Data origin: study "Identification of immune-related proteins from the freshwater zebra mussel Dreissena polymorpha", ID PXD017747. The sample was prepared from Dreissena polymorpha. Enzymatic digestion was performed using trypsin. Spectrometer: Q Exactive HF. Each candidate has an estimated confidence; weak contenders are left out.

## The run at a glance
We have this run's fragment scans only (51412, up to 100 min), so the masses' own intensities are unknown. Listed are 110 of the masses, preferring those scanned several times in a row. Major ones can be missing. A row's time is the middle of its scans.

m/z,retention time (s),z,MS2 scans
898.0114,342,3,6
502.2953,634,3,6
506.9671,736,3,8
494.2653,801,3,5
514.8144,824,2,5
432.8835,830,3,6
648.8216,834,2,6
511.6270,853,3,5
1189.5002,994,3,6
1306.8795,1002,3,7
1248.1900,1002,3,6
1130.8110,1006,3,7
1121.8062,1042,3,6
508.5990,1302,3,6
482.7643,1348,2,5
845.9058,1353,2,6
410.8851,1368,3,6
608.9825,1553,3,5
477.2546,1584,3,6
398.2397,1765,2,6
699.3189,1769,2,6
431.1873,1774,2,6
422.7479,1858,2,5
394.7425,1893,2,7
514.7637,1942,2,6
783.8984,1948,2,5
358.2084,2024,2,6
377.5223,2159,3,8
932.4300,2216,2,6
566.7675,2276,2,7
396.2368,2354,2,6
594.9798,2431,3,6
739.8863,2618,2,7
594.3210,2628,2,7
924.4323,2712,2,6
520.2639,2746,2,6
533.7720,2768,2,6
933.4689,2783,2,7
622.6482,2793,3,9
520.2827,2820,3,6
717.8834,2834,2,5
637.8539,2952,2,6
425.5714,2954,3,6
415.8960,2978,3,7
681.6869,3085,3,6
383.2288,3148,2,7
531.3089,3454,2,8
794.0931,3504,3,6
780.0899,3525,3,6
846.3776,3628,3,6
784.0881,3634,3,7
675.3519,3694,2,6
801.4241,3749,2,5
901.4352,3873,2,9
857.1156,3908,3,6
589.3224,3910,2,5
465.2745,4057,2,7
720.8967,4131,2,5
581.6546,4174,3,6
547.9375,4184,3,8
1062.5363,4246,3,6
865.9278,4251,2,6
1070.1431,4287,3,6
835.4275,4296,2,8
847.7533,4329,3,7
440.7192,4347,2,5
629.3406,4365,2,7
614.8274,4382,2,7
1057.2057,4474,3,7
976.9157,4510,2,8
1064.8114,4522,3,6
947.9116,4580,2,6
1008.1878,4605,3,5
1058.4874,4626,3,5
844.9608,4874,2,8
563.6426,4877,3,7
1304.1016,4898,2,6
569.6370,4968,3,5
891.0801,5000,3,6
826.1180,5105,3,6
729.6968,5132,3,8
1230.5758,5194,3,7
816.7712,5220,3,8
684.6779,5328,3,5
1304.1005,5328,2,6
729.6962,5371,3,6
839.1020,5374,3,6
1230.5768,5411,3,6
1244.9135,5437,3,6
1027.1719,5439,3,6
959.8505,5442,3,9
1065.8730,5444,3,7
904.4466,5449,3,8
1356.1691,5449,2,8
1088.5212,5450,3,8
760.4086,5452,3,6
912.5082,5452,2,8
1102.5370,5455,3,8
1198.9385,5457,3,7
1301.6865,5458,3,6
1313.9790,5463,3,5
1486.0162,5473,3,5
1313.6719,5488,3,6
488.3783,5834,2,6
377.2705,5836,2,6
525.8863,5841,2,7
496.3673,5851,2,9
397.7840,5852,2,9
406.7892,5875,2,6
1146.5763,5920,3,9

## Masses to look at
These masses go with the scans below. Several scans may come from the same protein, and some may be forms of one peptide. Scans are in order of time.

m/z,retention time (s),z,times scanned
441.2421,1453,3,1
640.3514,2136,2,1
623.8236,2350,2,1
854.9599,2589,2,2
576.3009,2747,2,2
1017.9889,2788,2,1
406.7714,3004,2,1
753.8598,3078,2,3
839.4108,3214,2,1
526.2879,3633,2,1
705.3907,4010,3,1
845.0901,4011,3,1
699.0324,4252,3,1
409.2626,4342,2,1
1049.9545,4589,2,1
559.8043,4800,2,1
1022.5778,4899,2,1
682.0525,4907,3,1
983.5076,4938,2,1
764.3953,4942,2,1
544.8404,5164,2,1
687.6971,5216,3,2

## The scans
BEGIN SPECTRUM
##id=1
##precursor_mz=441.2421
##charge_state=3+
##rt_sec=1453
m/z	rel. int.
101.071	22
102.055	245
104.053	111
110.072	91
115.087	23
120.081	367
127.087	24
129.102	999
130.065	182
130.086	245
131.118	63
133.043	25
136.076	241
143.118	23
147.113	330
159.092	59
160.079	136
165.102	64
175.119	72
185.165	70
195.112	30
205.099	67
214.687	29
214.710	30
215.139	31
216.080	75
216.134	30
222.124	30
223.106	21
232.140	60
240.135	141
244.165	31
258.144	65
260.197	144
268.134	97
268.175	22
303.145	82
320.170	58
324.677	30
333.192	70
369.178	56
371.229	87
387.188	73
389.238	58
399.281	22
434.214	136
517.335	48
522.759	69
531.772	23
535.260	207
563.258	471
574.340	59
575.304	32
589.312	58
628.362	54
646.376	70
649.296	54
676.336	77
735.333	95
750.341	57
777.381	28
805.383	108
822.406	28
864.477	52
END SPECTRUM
Assignment: YRNEIEKELK (very high)
Protein: 14-3-3 protein epsilon (DPMN_015430, A0A9D4NB14)
Fragment assignments: 147.113 = y1, 260.197 = y2, 389.238 = y3, 517.335 = y4, 646.376 = y5, 320.170 = b2, 434.214 = b3, 563.258 = b4, 676.336 = b5, 805.383 = b6, 531.772 = b8++, 129.102 = y1-H2O, 130.086 = y1-NH3, 371.229 = y3-H2O, 628.362 = y5-H2O, 303.145 = b2-NH3, 522.759 = b8-H2O++, 535.260 = a4, 369.178 = int(EKE-H2O), 387.188 = int(EKE), 102.055 = imm. E, 136.076 = imm. Y

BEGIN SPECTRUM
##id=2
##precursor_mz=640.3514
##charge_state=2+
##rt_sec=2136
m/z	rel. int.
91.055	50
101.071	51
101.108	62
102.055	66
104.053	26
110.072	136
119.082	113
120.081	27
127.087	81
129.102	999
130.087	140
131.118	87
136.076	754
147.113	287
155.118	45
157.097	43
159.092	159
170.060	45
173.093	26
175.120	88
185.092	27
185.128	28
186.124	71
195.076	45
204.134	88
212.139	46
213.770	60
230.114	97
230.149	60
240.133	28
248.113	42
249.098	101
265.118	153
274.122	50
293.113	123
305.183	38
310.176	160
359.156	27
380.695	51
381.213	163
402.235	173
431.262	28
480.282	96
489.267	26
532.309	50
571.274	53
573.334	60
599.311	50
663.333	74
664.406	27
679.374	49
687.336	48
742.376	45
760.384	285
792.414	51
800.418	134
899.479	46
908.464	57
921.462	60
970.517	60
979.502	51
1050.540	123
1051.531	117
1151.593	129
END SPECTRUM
Assignment: KTAAEDALVAYK (very high)
Protein: 14-3-3 protein epsilon (DPMN_015430, A0A9D4NB14)
Fragment assignments: 147.113 = y1, 310.176 = y2, 381.213 = y3, 480.282 = y4, 664.406 = y6, 908.464 = y8, 979.502 = y9, 1050.540 = y10, 1151.593 = y11, 230.149 = b2, 687.336 = b7, 800.418 = b8, 899.479 = b9, 970.517 = b10, 129.102 = y1-H2O, 130.087 = y1-NH3, 212.139 = b2-H2O, 101.108 = a1, 102.055 = imm. E, 136.076 = imm. Y
Apparently also in the isolation window: YEKEMTNYVPSSSPTGK (3+), giving 204.134 = y2, 293.113 = b2, 305.183 = y3, 402.235 = y4, 489.267 = y5, 663.333 = y7, 760.384 = y8

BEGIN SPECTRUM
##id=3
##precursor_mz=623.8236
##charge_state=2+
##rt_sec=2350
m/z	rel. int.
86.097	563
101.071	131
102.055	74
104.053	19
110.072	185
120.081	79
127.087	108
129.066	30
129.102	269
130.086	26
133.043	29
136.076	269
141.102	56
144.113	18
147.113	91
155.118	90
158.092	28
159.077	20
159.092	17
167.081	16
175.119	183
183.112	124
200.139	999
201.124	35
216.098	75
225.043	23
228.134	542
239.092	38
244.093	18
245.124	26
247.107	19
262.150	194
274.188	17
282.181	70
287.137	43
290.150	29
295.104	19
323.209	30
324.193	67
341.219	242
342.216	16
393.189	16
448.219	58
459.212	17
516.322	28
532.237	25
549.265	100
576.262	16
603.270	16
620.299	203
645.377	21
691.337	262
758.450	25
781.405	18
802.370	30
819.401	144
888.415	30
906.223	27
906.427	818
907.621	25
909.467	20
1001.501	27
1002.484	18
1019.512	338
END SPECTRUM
Assignment: NLISQAATGESR (very high)
Protein: 14-3-3 protein epsilon (DPMN_015430, A0A9D4NB14)
Fragment assignments: 175.119 = y1, 262.150 = y2, 448.219 = y4, 549.265 = y5, 620.299 = y6, 691.337 = y7, 819.401 = y8, 906.427 = y9, 1019.512 = y10, 228.134 = b2, 341.219 = b3, 158.092 = y1-NH3, 245.124 = y2-NH3, 532.237 = y5-NH3, 603.270 = y6-NH3, 802.370 = y8-NH3, 888.415 = y9-H2O, 1001.501 = y10-H2O, 1002.484 = y10-NH3, 323.209 = b3-H2O, 324.193 = b3-NH3, 200.139 = a2, 159.077 = int(TG), 183.112 = int(IS-H2O), 201.124 = int(IS), 216.098 = int(SQ), 287.137 = int(SQA), 86.097 = imm. L/I, 101.071 = imm. Q, 102.055 = imm. E

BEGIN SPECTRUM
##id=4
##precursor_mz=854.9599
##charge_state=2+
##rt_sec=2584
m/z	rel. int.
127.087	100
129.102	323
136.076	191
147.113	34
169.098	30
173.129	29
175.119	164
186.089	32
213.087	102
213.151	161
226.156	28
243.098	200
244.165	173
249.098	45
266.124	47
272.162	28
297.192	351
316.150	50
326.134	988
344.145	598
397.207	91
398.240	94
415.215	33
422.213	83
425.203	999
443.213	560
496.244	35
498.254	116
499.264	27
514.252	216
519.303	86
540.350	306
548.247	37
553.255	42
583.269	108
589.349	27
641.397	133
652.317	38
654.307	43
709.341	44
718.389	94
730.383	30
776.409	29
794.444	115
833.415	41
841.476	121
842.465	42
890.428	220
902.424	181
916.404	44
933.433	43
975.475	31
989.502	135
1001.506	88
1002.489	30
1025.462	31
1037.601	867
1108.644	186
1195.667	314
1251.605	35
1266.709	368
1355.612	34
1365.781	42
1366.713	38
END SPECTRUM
Assignment: [Acetyl]-AETVASAPVAETPAKPK (very high)
Protein: NADH dehydrogenase [ubiquinone] iron-sulfur protein 5 (DPMN_092186, A0A9D4R0R0)
Fragment assignments: 147.113 = y1, 244.165 = y2, 540.350 = y5, 641.397 = y6, 841.476 = y8, 1037.601 = y10, 519.303 = y10++, 1108.644 = y11, 1195.667 = y12, 1266.709 = y13, 1365.781 = y14, 243.098 = b2, 344.145 = b3, 443.213 = b4, 514.252 = b5, 129.102 = y1-H2O, 226.156 = y2-H2O, 326.134 = b3-H2O, 425.203 = b4-H2O, 496.244 = b5-H2O, 583.269 = b6-H2O, 654.307 = b7-H2O, 316.150 = a3, 169.098 = int(AP), 272.162 = int(TVA), 297.192 = int(PAK), 397.207 = int(PVAE), 398.240 = int(TPAK), 498.254 = int(PVAET)

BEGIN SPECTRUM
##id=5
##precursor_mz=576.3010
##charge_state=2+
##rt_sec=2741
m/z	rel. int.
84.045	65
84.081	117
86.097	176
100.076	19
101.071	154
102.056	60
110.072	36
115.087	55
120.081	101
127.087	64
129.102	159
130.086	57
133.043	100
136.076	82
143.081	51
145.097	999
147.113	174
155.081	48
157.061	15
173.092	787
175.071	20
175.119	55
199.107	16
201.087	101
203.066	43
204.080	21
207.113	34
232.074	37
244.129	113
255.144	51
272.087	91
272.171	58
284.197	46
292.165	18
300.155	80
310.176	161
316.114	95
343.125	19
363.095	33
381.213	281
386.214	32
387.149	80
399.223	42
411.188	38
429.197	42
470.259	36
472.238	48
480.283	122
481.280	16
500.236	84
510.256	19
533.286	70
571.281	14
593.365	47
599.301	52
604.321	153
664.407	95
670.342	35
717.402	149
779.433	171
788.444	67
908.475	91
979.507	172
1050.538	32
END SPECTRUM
Against scan 2, the neutral mass is about 128.10 Da lighter. The peaks in common include scan 2's y1, y2, y3, y4, y6, y8, y9 and y10.
Assignment: TAAEDALVAYK (very high)
Protein: 14-3-3 protein epsilon (DPMN_015430, A0A9D4NB14)
Fragment assignments: 147.113 = y1, 310.176 = y2, 381.213 = y3, 480.283 = y4, 593.365 = y5, 664.407 = y6, 779.433 = y7, 908.475 = y8, 979.507 = y9, 1050.538 = y10, 173.092 = b2, 244.129 = b3, 129.102 = y1-H2O, 130.086 = y1-NH3, 292.165 = y2-H2O, 155.081 = b2-H2O, 145.097 = a2, 115.087 = int(AA-CO), 143.081 = int(AA), 201.087 = int(AE), 284.197 = int(ALV), 300.155 = int(DAL), 316.114 = int(AED), 387.149 = int(AAED), 399.223 = int(DALV), 429.197 = int(EDAL), 84.045 = imm. E-H2O, 84.081 = imm. K-NH3, 86.097 = imm. L/I, 102.056 = imm. E, 136.076 = imm. Y
Apparently also in the isolation window: SDC[Carbamidomethyl]ALAFNPR (2+), giving 175.119 = y1, 203.066 = b2, 272.171 = y2, 363.095 = b3, 386.214 = y3, 533.286 = y4, 604.321 = y5, 717.402 = y6, 788.444 = y7

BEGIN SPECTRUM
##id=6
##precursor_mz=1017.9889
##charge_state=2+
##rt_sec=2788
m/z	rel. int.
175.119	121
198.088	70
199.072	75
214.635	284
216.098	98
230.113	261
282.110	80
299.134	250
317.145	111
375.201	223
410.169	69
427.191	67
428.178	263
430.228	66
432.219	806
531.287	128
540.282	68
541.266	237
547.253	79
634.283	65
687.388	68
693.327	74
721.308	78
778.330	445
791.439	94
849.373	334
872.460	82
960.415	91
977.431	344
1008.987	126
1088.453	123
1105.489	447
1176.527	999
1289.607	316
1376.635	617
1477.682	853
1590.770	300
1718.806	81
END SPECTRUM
Assignment: QSTQLTSLAQQAGSSDGAER (very high)
Protein: BSD domain-containing protein (DPMN_044294, A0A9D4D206)
Fragment assignments: 175.119 = y1, 375.201 = y3, 432.219 = y4, 547.253 = y5, 634.283 = y6, 721.308 = y7, 778.330 = y8, 849.373 = y9, 977.431 = y10, 1105.489 = y11, 1176.527 = y12, 1289.607 = y13, 1376.635 = y14, 1477.682 = y15, 1590.770 = y16, 1718.806 = y17, 216.098 = b2, 317.145 = b3, 960.415 = y10-NH3, 1088.453 = y11-NH3, 198.088 = b2-H2O, 199.072 = b2-NH3, 299.134 = b3-H2O, 427.191 = b4-H2O, 428.178 = b4-NH3, 540.282 = b5-H2O, 541.266 = b5-NH3, 1008.987 = p-H2O++, 230.113 = int(TQ), 430.228 = int(STQL)

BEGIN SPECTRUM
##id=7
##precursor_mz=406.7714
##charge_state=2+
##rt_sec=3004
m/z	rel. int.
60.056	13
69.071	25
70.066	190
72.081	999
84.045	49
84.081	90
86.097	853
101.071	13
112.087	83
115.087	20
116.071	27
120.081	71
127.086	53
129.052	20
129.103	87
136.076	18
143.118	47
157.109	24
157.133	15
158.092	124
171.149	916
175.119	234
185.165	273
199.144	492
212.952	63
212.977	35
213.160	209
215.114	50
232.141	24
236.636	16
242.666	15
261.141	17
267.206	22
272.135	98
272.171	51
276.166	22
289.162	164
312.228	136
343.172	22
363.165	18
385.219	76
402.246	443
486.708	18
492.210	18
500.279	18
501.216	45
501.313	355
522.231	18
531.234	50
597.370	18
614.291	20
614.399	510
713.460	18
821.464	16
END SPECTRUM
Assignment: VVLVLGGR (very high)
Protein: 60S ribosomal protein L27 (DPMN_064641, A0A9D4CDY1)
Fragment assignments: 175.119 = y1, 232.141 = y2, 289.162 = y3, 402.246 = y4, 501.313 = y5, 614.399 = y6, 713.460 = y7, 199.144 = b2, 312.228 = b3, 157.109 = y1-H2O, 158.092 = y1-NH3, 215.114 = y2-NH3, 272.135 = y3-NH3, 385.219 = y4-NH3, 597.370 = y6-NH3, 171.149 = a2, 185.165 = int(VL-CO), 213.160 = int(VL), 72.081 = imm. V, 86.097 = imm. L/I, 112.087 = imm. R-NH3

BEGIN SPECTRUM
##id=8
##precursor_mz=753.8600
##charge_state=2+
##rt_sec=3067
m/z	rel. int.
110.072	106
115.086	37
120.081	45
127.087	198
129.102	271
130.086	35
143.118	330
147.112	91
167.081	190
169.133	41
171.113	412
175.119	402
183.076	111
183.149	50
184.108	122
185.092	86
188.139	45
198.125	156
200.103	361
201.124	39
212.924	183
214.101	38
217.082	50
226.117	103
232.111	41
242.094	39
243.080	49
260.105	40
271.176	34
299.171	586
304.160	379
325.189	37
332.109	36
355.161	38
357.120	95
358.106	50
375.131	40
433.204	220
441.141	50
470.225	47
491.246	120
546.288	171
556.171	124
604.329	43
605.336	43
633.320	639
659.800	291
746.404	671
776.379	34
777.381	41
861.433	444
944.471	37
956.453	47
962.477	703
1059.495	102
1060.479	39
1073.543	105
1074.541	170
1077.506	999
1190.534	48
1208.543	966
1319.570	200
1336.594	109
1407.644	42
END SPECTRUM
Assignment: VAQMDTDLSIEER (very high)
Protein: 14-3-3 protein epsilon (DPMN_015430, A0A9D4NB14)
Fragment assignments: 175.119 = y1, 304.160 = y2, 433.204 = y3, 546.288 = y4, 633.320 = y5, 746.404 = y6, 861.433 = y7, 962.477 = y8, 1077.506 = y9, 1208.543 = y10, 1336.594 = y11, 1407.644 = y12, 171.113 = b2, 299.171 = b3, 944.471 = y8-H2O, 1059.495 = y9-H2O, 1060.479 = y9-NH3, 1190.534 = y10-H2O, 1319.570 = y11-NH3, 659.800 = y11-H2O++, 143.118 = a2, 271.176 = a3, 200.103 = int(AQ), 201.124 = int(LS), 217.082 = int(DT), 232.111 = int(QM-CO), 260.105 = int(QM), 332.109 = int(DTD), 375.131 = int(QMD)

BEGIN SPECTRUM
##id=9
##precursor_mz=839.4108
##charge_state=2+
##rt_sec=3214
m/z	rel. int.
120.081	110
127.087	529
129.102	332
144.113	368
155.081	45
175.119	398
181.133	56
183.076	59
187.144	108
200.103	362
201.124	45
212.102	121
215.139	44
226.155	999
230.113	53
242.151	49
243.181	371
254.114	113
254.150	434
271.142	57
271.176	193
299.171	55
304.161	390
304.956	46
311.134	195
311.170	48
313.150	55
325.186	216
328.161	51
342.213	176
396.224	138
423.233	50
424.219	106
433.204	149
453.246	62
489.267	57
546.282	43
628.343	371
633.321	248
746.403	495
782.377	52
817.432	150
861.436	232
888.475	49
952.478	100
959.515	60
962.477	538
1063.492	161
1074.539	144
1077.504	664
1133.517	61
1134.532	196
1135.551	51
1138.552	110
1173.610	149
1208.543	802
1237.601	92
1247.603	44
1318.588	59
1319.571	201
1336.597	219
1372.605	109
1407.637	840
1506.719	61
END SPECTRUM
Assignment: K[Carbamyl]VAQMDTDLSIEER (low); [Carbamyl]-KVAQMDTDLSIEER (low)
The site of the modification is ambiguous.
Protein: 14-3-3 protein epsilon (DPMN_015430, A0A9D4NB14)
Fragment assignments under the best match: 175.119 = y1, 304.161 = y2, 433.204 = y3, 546.282 = y4, 633.321 = y5, 746.403 = y6, 861.436 = y7, 962.477 = y8, 1077.504 = y9, 1208.543 = y10, 1336.597 = y11, 1407.637 = y12, 1506.719 = y13, 271.176 = b2, 342.213 = b3, 1318.588 = y11-H2O, 1319.571 = y11-NH3, 254.150 = b2-NH3, 325.186 = b3-NH3, 453.246 = b4-NH3, 144.113 = a1, 243.181 = a2, 200.103 = int(AQ), 201.124 = int(LS), 299.171 = int(VAQ)

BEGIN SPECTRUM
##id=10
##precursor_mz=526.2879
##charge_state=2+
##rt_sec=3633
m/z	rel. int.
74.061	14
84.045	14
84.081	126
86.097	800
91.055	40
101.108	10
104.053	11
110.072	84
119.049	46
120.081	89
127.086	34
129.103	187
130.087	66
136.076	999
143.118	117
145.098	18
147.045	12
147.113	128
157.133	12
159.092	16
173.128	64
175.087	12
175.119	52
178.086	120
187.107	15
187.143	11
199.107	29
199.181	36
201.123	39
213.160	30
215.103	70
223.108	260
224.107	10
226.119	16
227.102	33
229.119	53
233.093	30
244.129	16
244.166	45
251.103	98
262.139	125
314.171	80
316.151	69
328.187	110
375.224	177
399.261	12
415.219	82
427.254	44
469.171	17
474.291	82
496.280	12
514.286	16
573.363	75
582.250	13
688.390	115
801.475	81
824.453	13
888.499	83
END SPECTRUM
Assignment: YSIDVVLDK (very high)
Protein: 60S ribosomal protein L27 (DPMN_064641, A0A9D4CDY1)
Fragment assignments: 147.113 = y1, 262.139 = y2, 375.224 = y3, 474.291 = y4, 573.363 = y5, 688.390 = y6, 801.475 = y7, 888.499 = y8, 251.103 = b2, 129.103 = y1-H2O, 130.087 = y1-NH3, 244.129 = y2-H2O, 233.093 = b2-H2O, 223.108 = a2, 173.128 = int(SI-CO), 187.107 = int(DV-CO), 201.123 = int(SI), 213.160 = int(VL), 215.103 = int(DV), 229.119 = int(ID), 314.171 = int(DVV), 316.151 = int(SID), 328.187 = int(IDV), 415.219 = int(SIDV), 427.254 = int(IDVV), 84.081 = imm. K-NH3, 86.097 = imm. L/I, 101.108 = imm. K, 136.076 = imm. Y

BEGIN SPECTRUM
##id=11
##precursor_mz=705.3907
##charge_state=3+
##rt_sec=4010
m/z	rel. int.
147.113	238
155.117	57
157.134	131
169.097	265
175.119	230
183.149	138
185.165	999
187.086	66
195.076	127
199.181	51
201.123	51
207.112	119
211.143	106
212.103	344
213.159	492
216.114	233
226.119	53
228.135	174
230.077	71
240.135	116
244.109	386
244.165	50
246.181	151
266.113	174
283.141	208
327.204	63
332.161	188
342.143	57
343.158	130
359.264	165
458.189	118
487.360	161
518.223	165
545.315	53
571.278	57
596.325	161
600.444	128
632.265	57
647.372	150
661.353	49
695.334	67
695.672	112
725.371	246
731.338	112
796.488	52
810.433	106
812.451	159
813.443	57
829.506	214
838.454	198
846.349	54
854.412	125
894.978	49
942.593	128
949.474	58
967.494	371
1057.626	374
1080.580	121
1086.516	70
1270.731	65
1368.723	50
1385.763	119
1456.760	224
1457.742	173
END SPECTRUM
Assignment: VINPAYADNVDLNDIKIVK (very high)
Protein: T-complex protein 1 subunit delta (DPMN_101754, A0A9D4LKH8)
Fragment assignments: 147.113 = y1, 246.181 = y2, 359.264 = y3, 487.360 = y4, 600.444 = y5, 829.506 = y7, 942.593 = y8, 1057.626 = y9, 1270.731 = y11, 1385.763 = y12, 810.433 = y14++, 213.159 = b2, 327.204 = b3, 1368.723 = y12-NH3, 185.165 = a2, 283.141 = int(NPA), 332.161 = int(PAY), 343.158 = int(DLN), 458.189 = int(DLND), 518.223 = int(PAYAD), 632.265 = int(PAYADN)

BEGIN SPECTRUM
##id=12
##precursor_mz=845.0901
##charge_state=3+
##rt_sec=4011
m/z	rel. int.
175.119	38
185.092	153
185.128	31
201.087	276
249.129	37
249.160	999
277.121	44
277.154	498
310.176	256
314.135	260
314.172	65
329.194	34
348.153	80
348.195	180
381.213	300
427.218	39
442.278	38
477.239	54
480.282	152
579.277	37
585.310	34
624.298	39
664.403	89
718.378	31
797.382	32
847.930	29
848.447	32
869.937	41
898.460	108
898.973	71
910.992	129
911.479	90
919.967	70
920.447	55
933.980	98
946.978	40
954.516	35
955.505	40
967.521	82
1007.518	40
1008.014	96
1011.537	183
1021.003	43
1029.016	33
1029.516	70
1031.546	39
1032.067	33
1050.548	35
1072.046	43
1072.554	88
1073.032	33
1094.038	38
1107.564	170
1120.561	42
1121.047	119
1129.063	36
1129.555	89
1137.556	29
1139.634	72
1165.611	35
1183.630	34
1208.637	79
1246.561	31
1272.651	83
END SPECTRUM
Assignment: YLAEFATGSDRK[Carbamyl]TAAEDALVAYK (very low)
Protein: 14-3-3 protein epsilon (DPMN_015430, A0A9D4NB14), if the peptide is right
Fragment assignments: 310.176 = y2, 381.213 = y3, 480.282 = y4, 664.403 = y6, 1050.548 = y10, 919.967 = y17++, 1029.016 = y19++, 1129.063 = y21++, 277.154 = b2, 348.195 = b3, 477.239 = b4, 624.298 = b5, 946.978 = y18-NH3++, 1120.561 = y21-NH3++, 249.160 = a2, 185.128 = int(LA), 201.087 = int(AE), 314.172 = int(LAE), 348.153 = int(AEF), 1029.516 = y19++ isotope

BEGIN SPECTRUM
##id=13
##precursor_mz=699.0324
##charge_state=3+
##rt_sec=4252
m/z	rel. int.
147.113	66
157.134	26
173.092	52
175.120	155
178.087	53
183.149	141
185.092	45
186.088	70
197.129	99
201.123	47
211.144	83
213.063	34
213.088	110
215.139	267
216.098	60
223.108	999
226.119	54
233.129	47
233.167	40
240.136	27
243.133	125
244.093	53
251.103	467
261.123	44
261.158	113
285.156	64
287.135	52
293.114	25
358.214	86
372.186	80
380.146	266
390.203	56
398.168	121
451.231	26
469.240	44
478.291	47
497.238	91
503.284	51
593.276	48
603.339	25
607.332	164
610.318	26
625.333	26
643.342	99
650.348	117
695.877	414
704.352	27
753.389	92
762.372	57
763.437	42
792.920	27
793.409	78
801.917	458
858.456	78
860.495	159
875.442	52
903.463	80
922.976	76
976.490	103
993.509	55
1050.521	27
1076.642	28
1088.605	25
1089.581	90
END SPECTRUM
Assignment: ATNEKVPYFNAPIFLENK (very high)
Protein: H/ACA ribonucleoprotein complex subunit (DPMN_036703, A0A9D4MBB8)
Fragment assignments: 147.113 = y1, 261.158 = y2, 390.203 = y3, 503.284 = y4, 650.348 = y5, 763.437 = y6, 860.495 = y7, 173.092 = b2, 287.135 = b3, 643.342 = b6, 903.463 = b8, 1050.521 = b9, 372.186 = y3-H2O, 398.168 = b4-H2O, 625.333 = b6-H2O

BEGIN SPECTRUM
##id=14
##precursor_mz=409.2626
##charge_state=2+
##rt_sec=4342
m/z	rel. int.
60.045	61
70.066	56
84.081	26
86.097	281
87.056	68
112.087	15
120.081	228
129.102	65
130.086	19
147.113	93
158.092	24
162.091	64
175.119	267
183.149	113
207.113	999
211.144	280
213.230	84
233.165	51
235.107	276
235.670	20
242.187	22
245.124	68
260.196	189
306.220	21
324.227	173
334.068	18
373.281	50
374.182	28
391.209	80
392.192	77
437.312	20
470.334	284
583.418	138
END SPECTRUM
Assignment: SFLPLLK (very high)
Protein: C-factor (DPMN_005165, A0A9D4MRM7)
Fragment assignments: 147.113 = y1, 260.196 = y2, 373.281 = y3, 470.334 = y4, 235.670 = y4++, 583.418 = y5, 235.107 = b2, 129.102 = y1-H2O, 130.086 = y1-NH3, 242.187 = y2-H2O, 60.045 = a1, 207.113 = a2, 183.149 = int(LP-CO), 211.144 = int(LP), 324.227 = int(LPL), 437.312 = int(LPLL), 70.066 = imm. P, 84.081 = imm. K-NH3, 86.097 = imm. L/I, 120.081 = imm. F

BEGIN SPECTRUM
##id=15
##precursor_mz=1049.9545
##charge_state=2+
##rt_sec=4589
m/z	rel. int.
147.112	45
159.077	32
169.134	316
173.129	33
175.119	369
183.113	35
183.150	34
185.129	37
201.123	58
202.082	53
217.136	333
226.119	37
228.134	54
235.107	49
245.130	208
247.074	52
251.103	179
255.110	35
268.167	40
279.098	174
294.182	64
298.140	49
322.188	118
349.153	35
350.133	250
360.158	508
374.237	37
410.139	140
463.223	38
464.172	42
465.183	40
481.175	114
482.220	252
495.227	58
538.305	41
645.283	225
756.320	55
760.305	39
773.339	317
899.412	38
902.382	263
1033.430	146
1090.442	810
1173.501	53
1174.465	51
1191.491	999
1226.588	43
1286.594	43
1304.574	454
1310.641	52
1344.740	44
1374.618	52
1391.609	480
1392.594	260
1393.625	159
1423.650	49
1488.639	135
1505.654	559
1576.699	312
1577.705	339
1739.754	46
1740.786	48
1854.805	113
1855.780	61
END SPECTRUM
Assignment: LMDYANSLTGMEQYC[Carbamidomethyl]FR (very high)
Protein: T-complex protein 1 subunit delta (DPMN_101754, A0A9D4LKH8)
Fragment assignments: 175.119 = y1, 322.188 = y2, 482.220 = y3, 645.283 = y4, 773.339 = y5, 902.382 = y6, 1033.430 = y7, 1090.442 = y8, 1191.491 = y9, 1304.574 = y10, 1391.609 = y11, 1505.654 = y12, 1576.699 = y13, 1739.754 = y14, 245.130 = b2, 360.158 = b3, 756.320 = y5-NH3, 1174.465 = y9-NH3, 1488.639 = y12-NH3, 217.136 = a2, 159.077 = int(TG), 173.129 = int(SL-CO), 183.113 = int(SL-H2O), 201.123 = int(SL), 202.082 = int(NS), 235.107 = int(YA), 247.074 = int(MD), 251.103 = int(DY-CO), 279.098 = int(DY), 349.153 = int(YAN), 350.133 = int(DYA), 410.139 = int(MDY), 481.175 = int(MDYA), 1577.705 = y13 isotope

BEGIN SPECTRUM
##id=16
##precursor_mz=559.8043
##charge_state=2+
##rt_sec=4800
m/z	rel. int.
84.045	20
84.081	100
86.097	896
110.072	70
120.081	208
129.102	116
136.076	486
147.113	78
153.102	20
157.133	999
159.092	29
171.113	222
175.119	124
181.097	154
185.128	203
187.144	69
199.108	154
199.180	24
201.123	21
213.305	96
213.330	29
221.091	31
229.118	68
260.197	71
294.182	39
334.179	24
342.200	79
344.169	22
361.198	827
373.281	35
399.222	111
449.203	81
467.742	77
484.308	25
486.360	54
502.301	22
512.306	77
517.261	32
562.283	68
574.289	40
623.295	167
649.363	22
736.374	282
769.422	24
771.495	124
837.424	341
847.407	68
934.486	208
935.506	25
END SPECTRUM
Assignment: ALPTLFDWR (very high)
Protein: Dipeptidyl peptidase 1 (DPMN_070775, A0A9D4BP76)
Fragment assignments: 175.119 = y1, 361.198 = y2, 623.295 = y4, 736.374 = y5, 837.424 = y6, 467.742 = y7++, 185.128 = b2, 344.169 = y2-NH3, 157.133 = a2, 171.113 = int(PT-CO), 181.097 = int(PT-H2O), 199.108 = int(PT), 574.289 = int(PTLFD), 86.097 = imm. L/I, 120.081 = imm. F, 159.092 = imm. W

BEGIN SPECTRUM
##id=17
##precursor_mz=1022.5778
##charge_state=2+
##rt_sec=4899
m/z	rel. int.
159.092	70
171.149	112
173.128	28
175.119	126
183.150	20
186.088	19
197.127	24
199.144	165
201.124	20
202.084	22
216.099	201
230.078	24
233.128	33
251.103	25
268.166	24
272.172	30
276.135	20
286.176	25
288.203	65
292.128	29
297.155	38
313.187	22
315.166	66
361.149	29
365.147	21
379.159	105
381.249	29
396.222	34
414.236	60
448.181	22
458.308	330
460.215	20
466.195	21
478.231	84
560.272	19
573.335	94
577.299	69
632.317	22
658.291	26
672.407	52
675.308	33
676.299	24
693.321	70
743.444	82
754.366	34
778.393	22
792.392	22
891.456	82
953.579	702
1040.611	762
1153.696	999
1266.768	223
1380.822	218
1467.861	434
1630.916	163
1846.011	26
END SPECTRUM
Assignment: VVSQYSNILSPIAVDAVLR (very high)
Protein: T-complex protein 1 subunit delta (DPMN_101754, A0A9D4LKH8)
Fragment assignments: 175.119 = y1, 288.203 = y2, 458.308 = y4, 573.335 = y5, 672.407 = y6, 743.444 = y7, 953.579 = y9, 1040.611 = y10, 1153.696 = y11, 1266.768 = y12, 1380.822 = y13, 1467.861 = y14, 1630.916 = y15, 1846.011 = y17, 199.144 = b2, 286.176 = b3, 414.236 = b4, 577.299 = b5, 891.456 = b8, 268.166 = b3-H2O, 396.222 = b4-H2O, 560.272 = b5-NH3, 171.149 = a2, 173.128 = int(LS-CO), 201.124 = int(LS), 202.084 = int(SN), 216.099 = int(SQ), 251.103 = int(YS), 292.128 = int(QY), 297.155 = int(VSQ-H2O), 315.166 = int(VSQ), 361.149 = int(SQY-H2O), 365.147 = int(YSN), 379.159 = int(SQY), 381.249 = int(PIAV), 466.195 = int(SQYS), 478.231 = int(VSQY)

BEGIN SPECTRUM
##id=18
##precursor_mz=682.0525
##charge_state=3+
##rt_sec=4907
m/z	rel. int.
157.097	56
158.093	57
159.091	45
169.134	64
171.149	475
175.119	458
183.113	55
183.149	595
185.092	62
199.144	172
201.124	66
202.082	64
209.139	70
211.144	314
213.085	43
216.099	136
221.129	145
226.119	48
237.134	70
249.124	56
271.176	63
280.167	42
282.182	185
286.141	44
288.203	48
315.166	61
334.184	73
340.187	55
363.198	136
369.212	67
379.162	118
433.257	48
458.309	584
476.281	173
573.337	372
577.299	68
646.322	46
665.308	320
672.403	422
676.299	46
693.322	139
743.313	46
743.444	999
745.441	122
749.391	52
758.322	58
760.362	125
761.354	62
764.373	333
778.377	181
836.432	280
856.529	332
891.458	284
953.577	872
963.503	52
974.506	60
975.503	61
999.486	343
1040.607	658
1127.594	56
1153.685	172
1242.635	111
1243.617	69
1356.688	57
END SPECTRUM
The same neutral mass as scan 17, in a different charge state and at about the same time. Recurring here: scan 17's y2, y4, y5, y6, y7, y9, y10 and y11.
Assignment: VVSQYSNILSPIAVDAVLR (very high)
Protein: T-complex protein 1 subunit delta (DPMN_101754, A0A9D4LKH8)
Fragment assignments: 175.119 = y1, 288.203 = y2, 458.309 = y4, 573.337 = y5, 672.403 = y6, 743.444 = y7, 856.529 = y8, 953.577 = y9, 1040.607 = y10, 1153.685 = y11, 199.144 = b2, 577.299 = b5, 778.377 = b7, 891.458 = b8, 158.093 = y1-NH3, 271.176 = y2-NH3, 646.322 = b6-H2O, 760.362 = b7-H2O, 761.354 = b7-NH3, 171.149 = a2, 157.097 = int(SP-CO), 183.113 = int(LS-H2O), 183.149 = int(PI-CO), 185.092 = int(SP), 201.124 = int(LS), 202.082 = int(SN), 211.144 = int(PI), 216.099 = int(SQ), 282.182 = int(PIA), 286.141 = int(AVD), 315.166 = int(VSQ), 369.212 = int(SPIA), 379.162 = int(SQY)

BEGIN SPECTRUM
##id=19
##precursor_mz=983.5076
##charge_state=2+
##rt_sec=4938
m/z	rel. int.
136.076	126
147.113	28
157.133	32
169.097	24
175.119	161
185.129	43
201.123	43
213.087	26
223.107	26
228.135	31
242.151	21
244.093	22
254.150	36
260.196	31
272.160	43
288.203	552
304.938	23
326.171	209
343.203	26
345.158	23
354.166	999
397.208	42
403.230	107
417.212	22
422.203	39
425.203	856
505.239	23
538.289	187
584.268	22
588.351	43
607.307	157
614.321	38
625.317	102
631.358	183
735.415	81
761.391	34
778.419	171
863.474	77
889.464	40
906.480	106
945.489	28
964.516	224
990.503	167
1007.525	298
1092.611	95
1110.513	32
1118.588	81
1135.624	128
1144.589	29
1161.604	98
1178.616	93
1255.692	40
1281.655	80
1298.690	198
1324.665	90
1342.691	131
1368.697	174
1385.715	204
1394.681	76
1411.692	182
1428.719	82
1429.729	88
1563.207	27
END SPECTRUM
Assignment: none found

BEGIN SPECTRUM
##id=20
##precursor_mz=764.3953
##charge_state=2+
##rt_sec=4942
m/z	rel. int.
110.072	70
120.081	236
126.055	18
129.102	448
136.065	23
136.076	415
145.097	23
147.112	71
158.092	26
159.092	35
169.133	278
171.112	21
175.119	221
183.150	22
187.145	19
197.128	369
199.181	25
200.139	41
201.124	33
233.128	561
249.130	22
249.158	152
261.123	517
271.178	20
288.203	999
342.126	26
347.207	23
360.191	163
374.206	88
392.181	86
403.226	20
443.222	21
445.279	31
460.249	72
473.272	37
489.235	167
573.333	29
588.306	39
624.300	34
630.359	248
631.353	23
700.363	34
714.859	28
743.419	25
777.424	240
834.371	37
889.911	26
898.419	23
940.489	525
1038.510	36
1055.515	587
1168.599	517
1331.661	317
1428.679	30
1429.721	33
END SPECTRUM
Assignment: VPYIDYFGLGDLR (very high)
Protein: NADH dehydrogenase [ubiquinone] iron-sulfur protein 5 (DPMN_092186, A0A9D4R0R0)
Fragment assignments: 175.119 = y1, 288.203 = y2, 403.226 = y3, 460.249 = y4, 573.333 = y5, 630.359 = y6, 777.424 = y7, 940.489 = y8, 1055.515 = y9, 1168.599 = y10, 1331.661 = y11, 714.859 = y12++, 197.128 = b2, 360.191 = b3, 473.272 = b4, 588.306 = b5, 158.092 = y1-NH3, 271.178 = y2-NH3, 443.222 = y4-NH3, 169.133 = a2, 445.279 = a4, 171.112 = int(GL), 233.128 = int(PY-CO), 261.123 = int(PY), 374.206 = int(PYI), 392.181 = int(YID), 489.235 = int(PYID), 120.081 = imm. F, 136.076 = imm. Y

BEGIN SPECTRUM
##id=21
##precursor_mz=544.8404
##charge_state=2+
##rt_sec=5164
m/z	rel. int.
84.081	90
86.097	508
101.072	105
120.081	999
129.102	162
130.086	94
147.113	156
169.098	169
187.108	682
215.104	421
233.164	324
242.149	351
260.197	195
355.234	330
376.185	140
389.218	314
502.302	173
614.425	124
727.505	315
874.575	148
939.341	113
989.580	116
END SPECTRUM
Assignment: VDFIQLLLK (very high)
Protein: Cytochrome P450 (DPMN_034760, A0A9D4MAP6)
Fragment assignments: 147.113 = y1, 260.197 = y2, 614.425 = y5, 727.505 = y6, 874.575 = y7, 215.104 = b2, 129.102 = y1-H2O, 130.086 = y1-NH3, 187.108 = a2, 242.149 = int(IQ), 355.234 = int(IQL), 376.185 = int(DFI), 389.218 = int(FIQ), 502.302 = int(FIQL), 84.081 = imm. K-NH3, 86.097 = imm. L/I, 101.072 = imm. Q, 120.081 = imm. F

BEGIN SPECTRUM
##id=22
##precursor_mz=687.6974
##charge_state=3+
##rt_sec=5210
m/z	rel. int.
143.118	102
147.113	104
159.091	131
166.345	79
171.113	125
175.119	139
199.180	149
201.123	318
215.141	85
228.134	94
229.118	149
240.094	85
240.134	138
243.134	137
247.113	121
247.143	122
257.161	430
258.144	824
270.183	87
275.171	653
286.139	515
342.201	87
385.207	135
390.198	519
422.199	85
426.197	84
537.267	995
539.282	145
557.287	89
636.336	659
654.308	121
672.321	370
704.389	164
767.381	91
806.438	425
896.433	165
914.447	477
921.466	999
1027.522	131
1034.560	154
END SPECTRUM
Assignment: LGGTVEDIELIDGLVFDQK (very high)
Protein: T-complex protein 1 subunit delta (DPMN_101754, A0A9D4LKH8)
Fragment assignments: 147.113 = y1, 275.171 = y2, 390.198 = y3, 537.267 = y4, 636.336 = y5, 806.438 = y7, 921.466 = y8, 1034.560 = y9, 171.113 = b2, 228.134 = b3, 557.287 = b6, 672.321 = b7, 914.447 = b9, 1027.522 = b10, 257.161 = y2-H2O, 258.144 = y2-NH3, 539.282 = b6-H2O, 654.308 = b7-H2O, 896.433 = b9-H2O, 143.118 = a2, 201.123 = int(TV), 215.141 = int(IE-CO), 229.118 = int(VE), 243.134 = int(IE), 247.143 = int(VF), 270.183 = int(GLV), 286.139 = int(IDG), 342.201 = int(LID), 385.207 = int(DGLV)

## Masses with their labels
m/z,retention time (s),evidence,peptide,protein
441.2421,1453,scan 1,YRNEIEKELK,14-3-3 protein epsilon (A0A9D4NB14)
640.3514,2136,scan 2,KTAAEDALVAYK,14-3-3 protein epsilon (A0A9D4NB14)
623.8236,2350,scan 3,NLISQAATGESR,14-3-3 protein epsilon (A0A9D4NB14)
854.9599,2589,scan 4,[Acetyl]-AETVASAPVAETPAKPK,NADH dehydrogenase [ubiquinone] iron-sulfur protein 5 (A0A9D4R0R0)
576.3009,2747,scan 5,TAAEDALVAYK,14-3-3 protein epsilon (A0A9D4NB14)
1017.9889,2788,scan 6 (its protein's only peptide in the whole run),QSTQLTSLAQQAGSSDGAER,BSD domain-containing protein (A0A9D4D206) (rests on one peptide)
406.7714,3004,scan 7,VVLVLGGR,60S ribosomal protein L27 (A0A9D4CDY1)
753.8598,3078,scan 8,VAQMDTDLSIEER,14-3-3 protein epsilon (A0A9D4NB14)
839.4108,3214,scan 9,K[Carbamyl]VAQMDTDLSIEER (site uncertain),14-3-3 protein epsilon (A0A9D4NB14)
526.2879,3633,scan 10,YSIDVVLDK,60S ribosomal protein L27 (A0A9D4CDY1)
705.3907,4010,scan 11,VINPAYADNVDLNDIKIVK,T-complex protein 1 subunit delta (A0A9D4LKH8)
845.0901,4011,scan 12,YLAEFATGSDRK[Carbamyl]TAAEDALVAYK (only a guess),"14-3-3 protein epsilon (A0A9D4NB14), if the peptide is right"
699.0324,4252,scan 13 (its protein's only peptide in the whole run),ATNEKVPYFNAPIFLENK,H/ACA ribonucleoprotein complex subunit (A0A9D4MBB8) (rests on one peptide)
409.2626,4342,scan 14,SFLPLLK,C-factor (A0A9D4MRM7)
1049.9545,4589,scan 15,LMDYANSLTGMEQYC[Carbamidomethyl]FR,T-complex protein 1 subunit delta (A0A9D4LKH8)
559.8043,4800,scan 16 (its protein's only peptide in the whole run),ALPTLFDWR,Dipeptidyl peptidase 1 (A0A9D4BP76) (rests on one peptide)
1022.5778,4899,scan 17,VVSQYSNILSPIAVDAVLR,T-complex protein 1 subunit delta (A0A9D4LKH8)
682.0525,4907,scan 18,VVSQYSNILSPIAVDAVLR,T-complex protein 1 subunit delta (A0A9D4LKH8)
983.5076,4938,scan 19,unlabelled,-
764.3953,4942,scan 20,VPYIDYFGLGDLR,NADH dehydrogenase [ubiquinone] iron-sulfur protein 5 (A0A9D4R0R0)
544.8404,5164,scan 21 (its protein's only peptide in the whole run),VDFIQLLLK,Cytochrome P450 (A0A9D4MAP6) (rests on one peptide)
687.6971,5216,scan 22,LGGTVEDIELIDGLVFDQK,T-complex protein 1 subunit delta (A0A9D4LKH8)

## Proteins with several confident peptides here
- Scans 1, 2, 3, 5, 8 and 9: 6 peptides of 14-3-3 protein epsilon (DPMN_015430, A0A9D4NB14). These scans cover residues 29-42, 85-94, 107-118 and 142-153 of its 233 residues. Scan 12 may belong here too.
- Scans 4 and 20: 2 peptides of NADH dehydrogenase [ubiquinone] iron-sulfur protein 5 (DPMN_092186, A0A9D4R0R0). These scans cover residues 2-18 and 43-55 of its 125 residues.
- Scans 7 and 10: 2 peptides of 60S ribosomal protein L27 (DPMN_064641, A0A9D4CDY1). These scans cover residues 10-17 and 85-93 of its 136 residues.
- Scans 11, 15, 17, 18 and 22: 4 peptides of T-complex protein 1 subunit delta (DPMN_101754, A0A9D4LKH8). These scans cover residues 271-308, 310-328 and 532-548 of its 635 residues.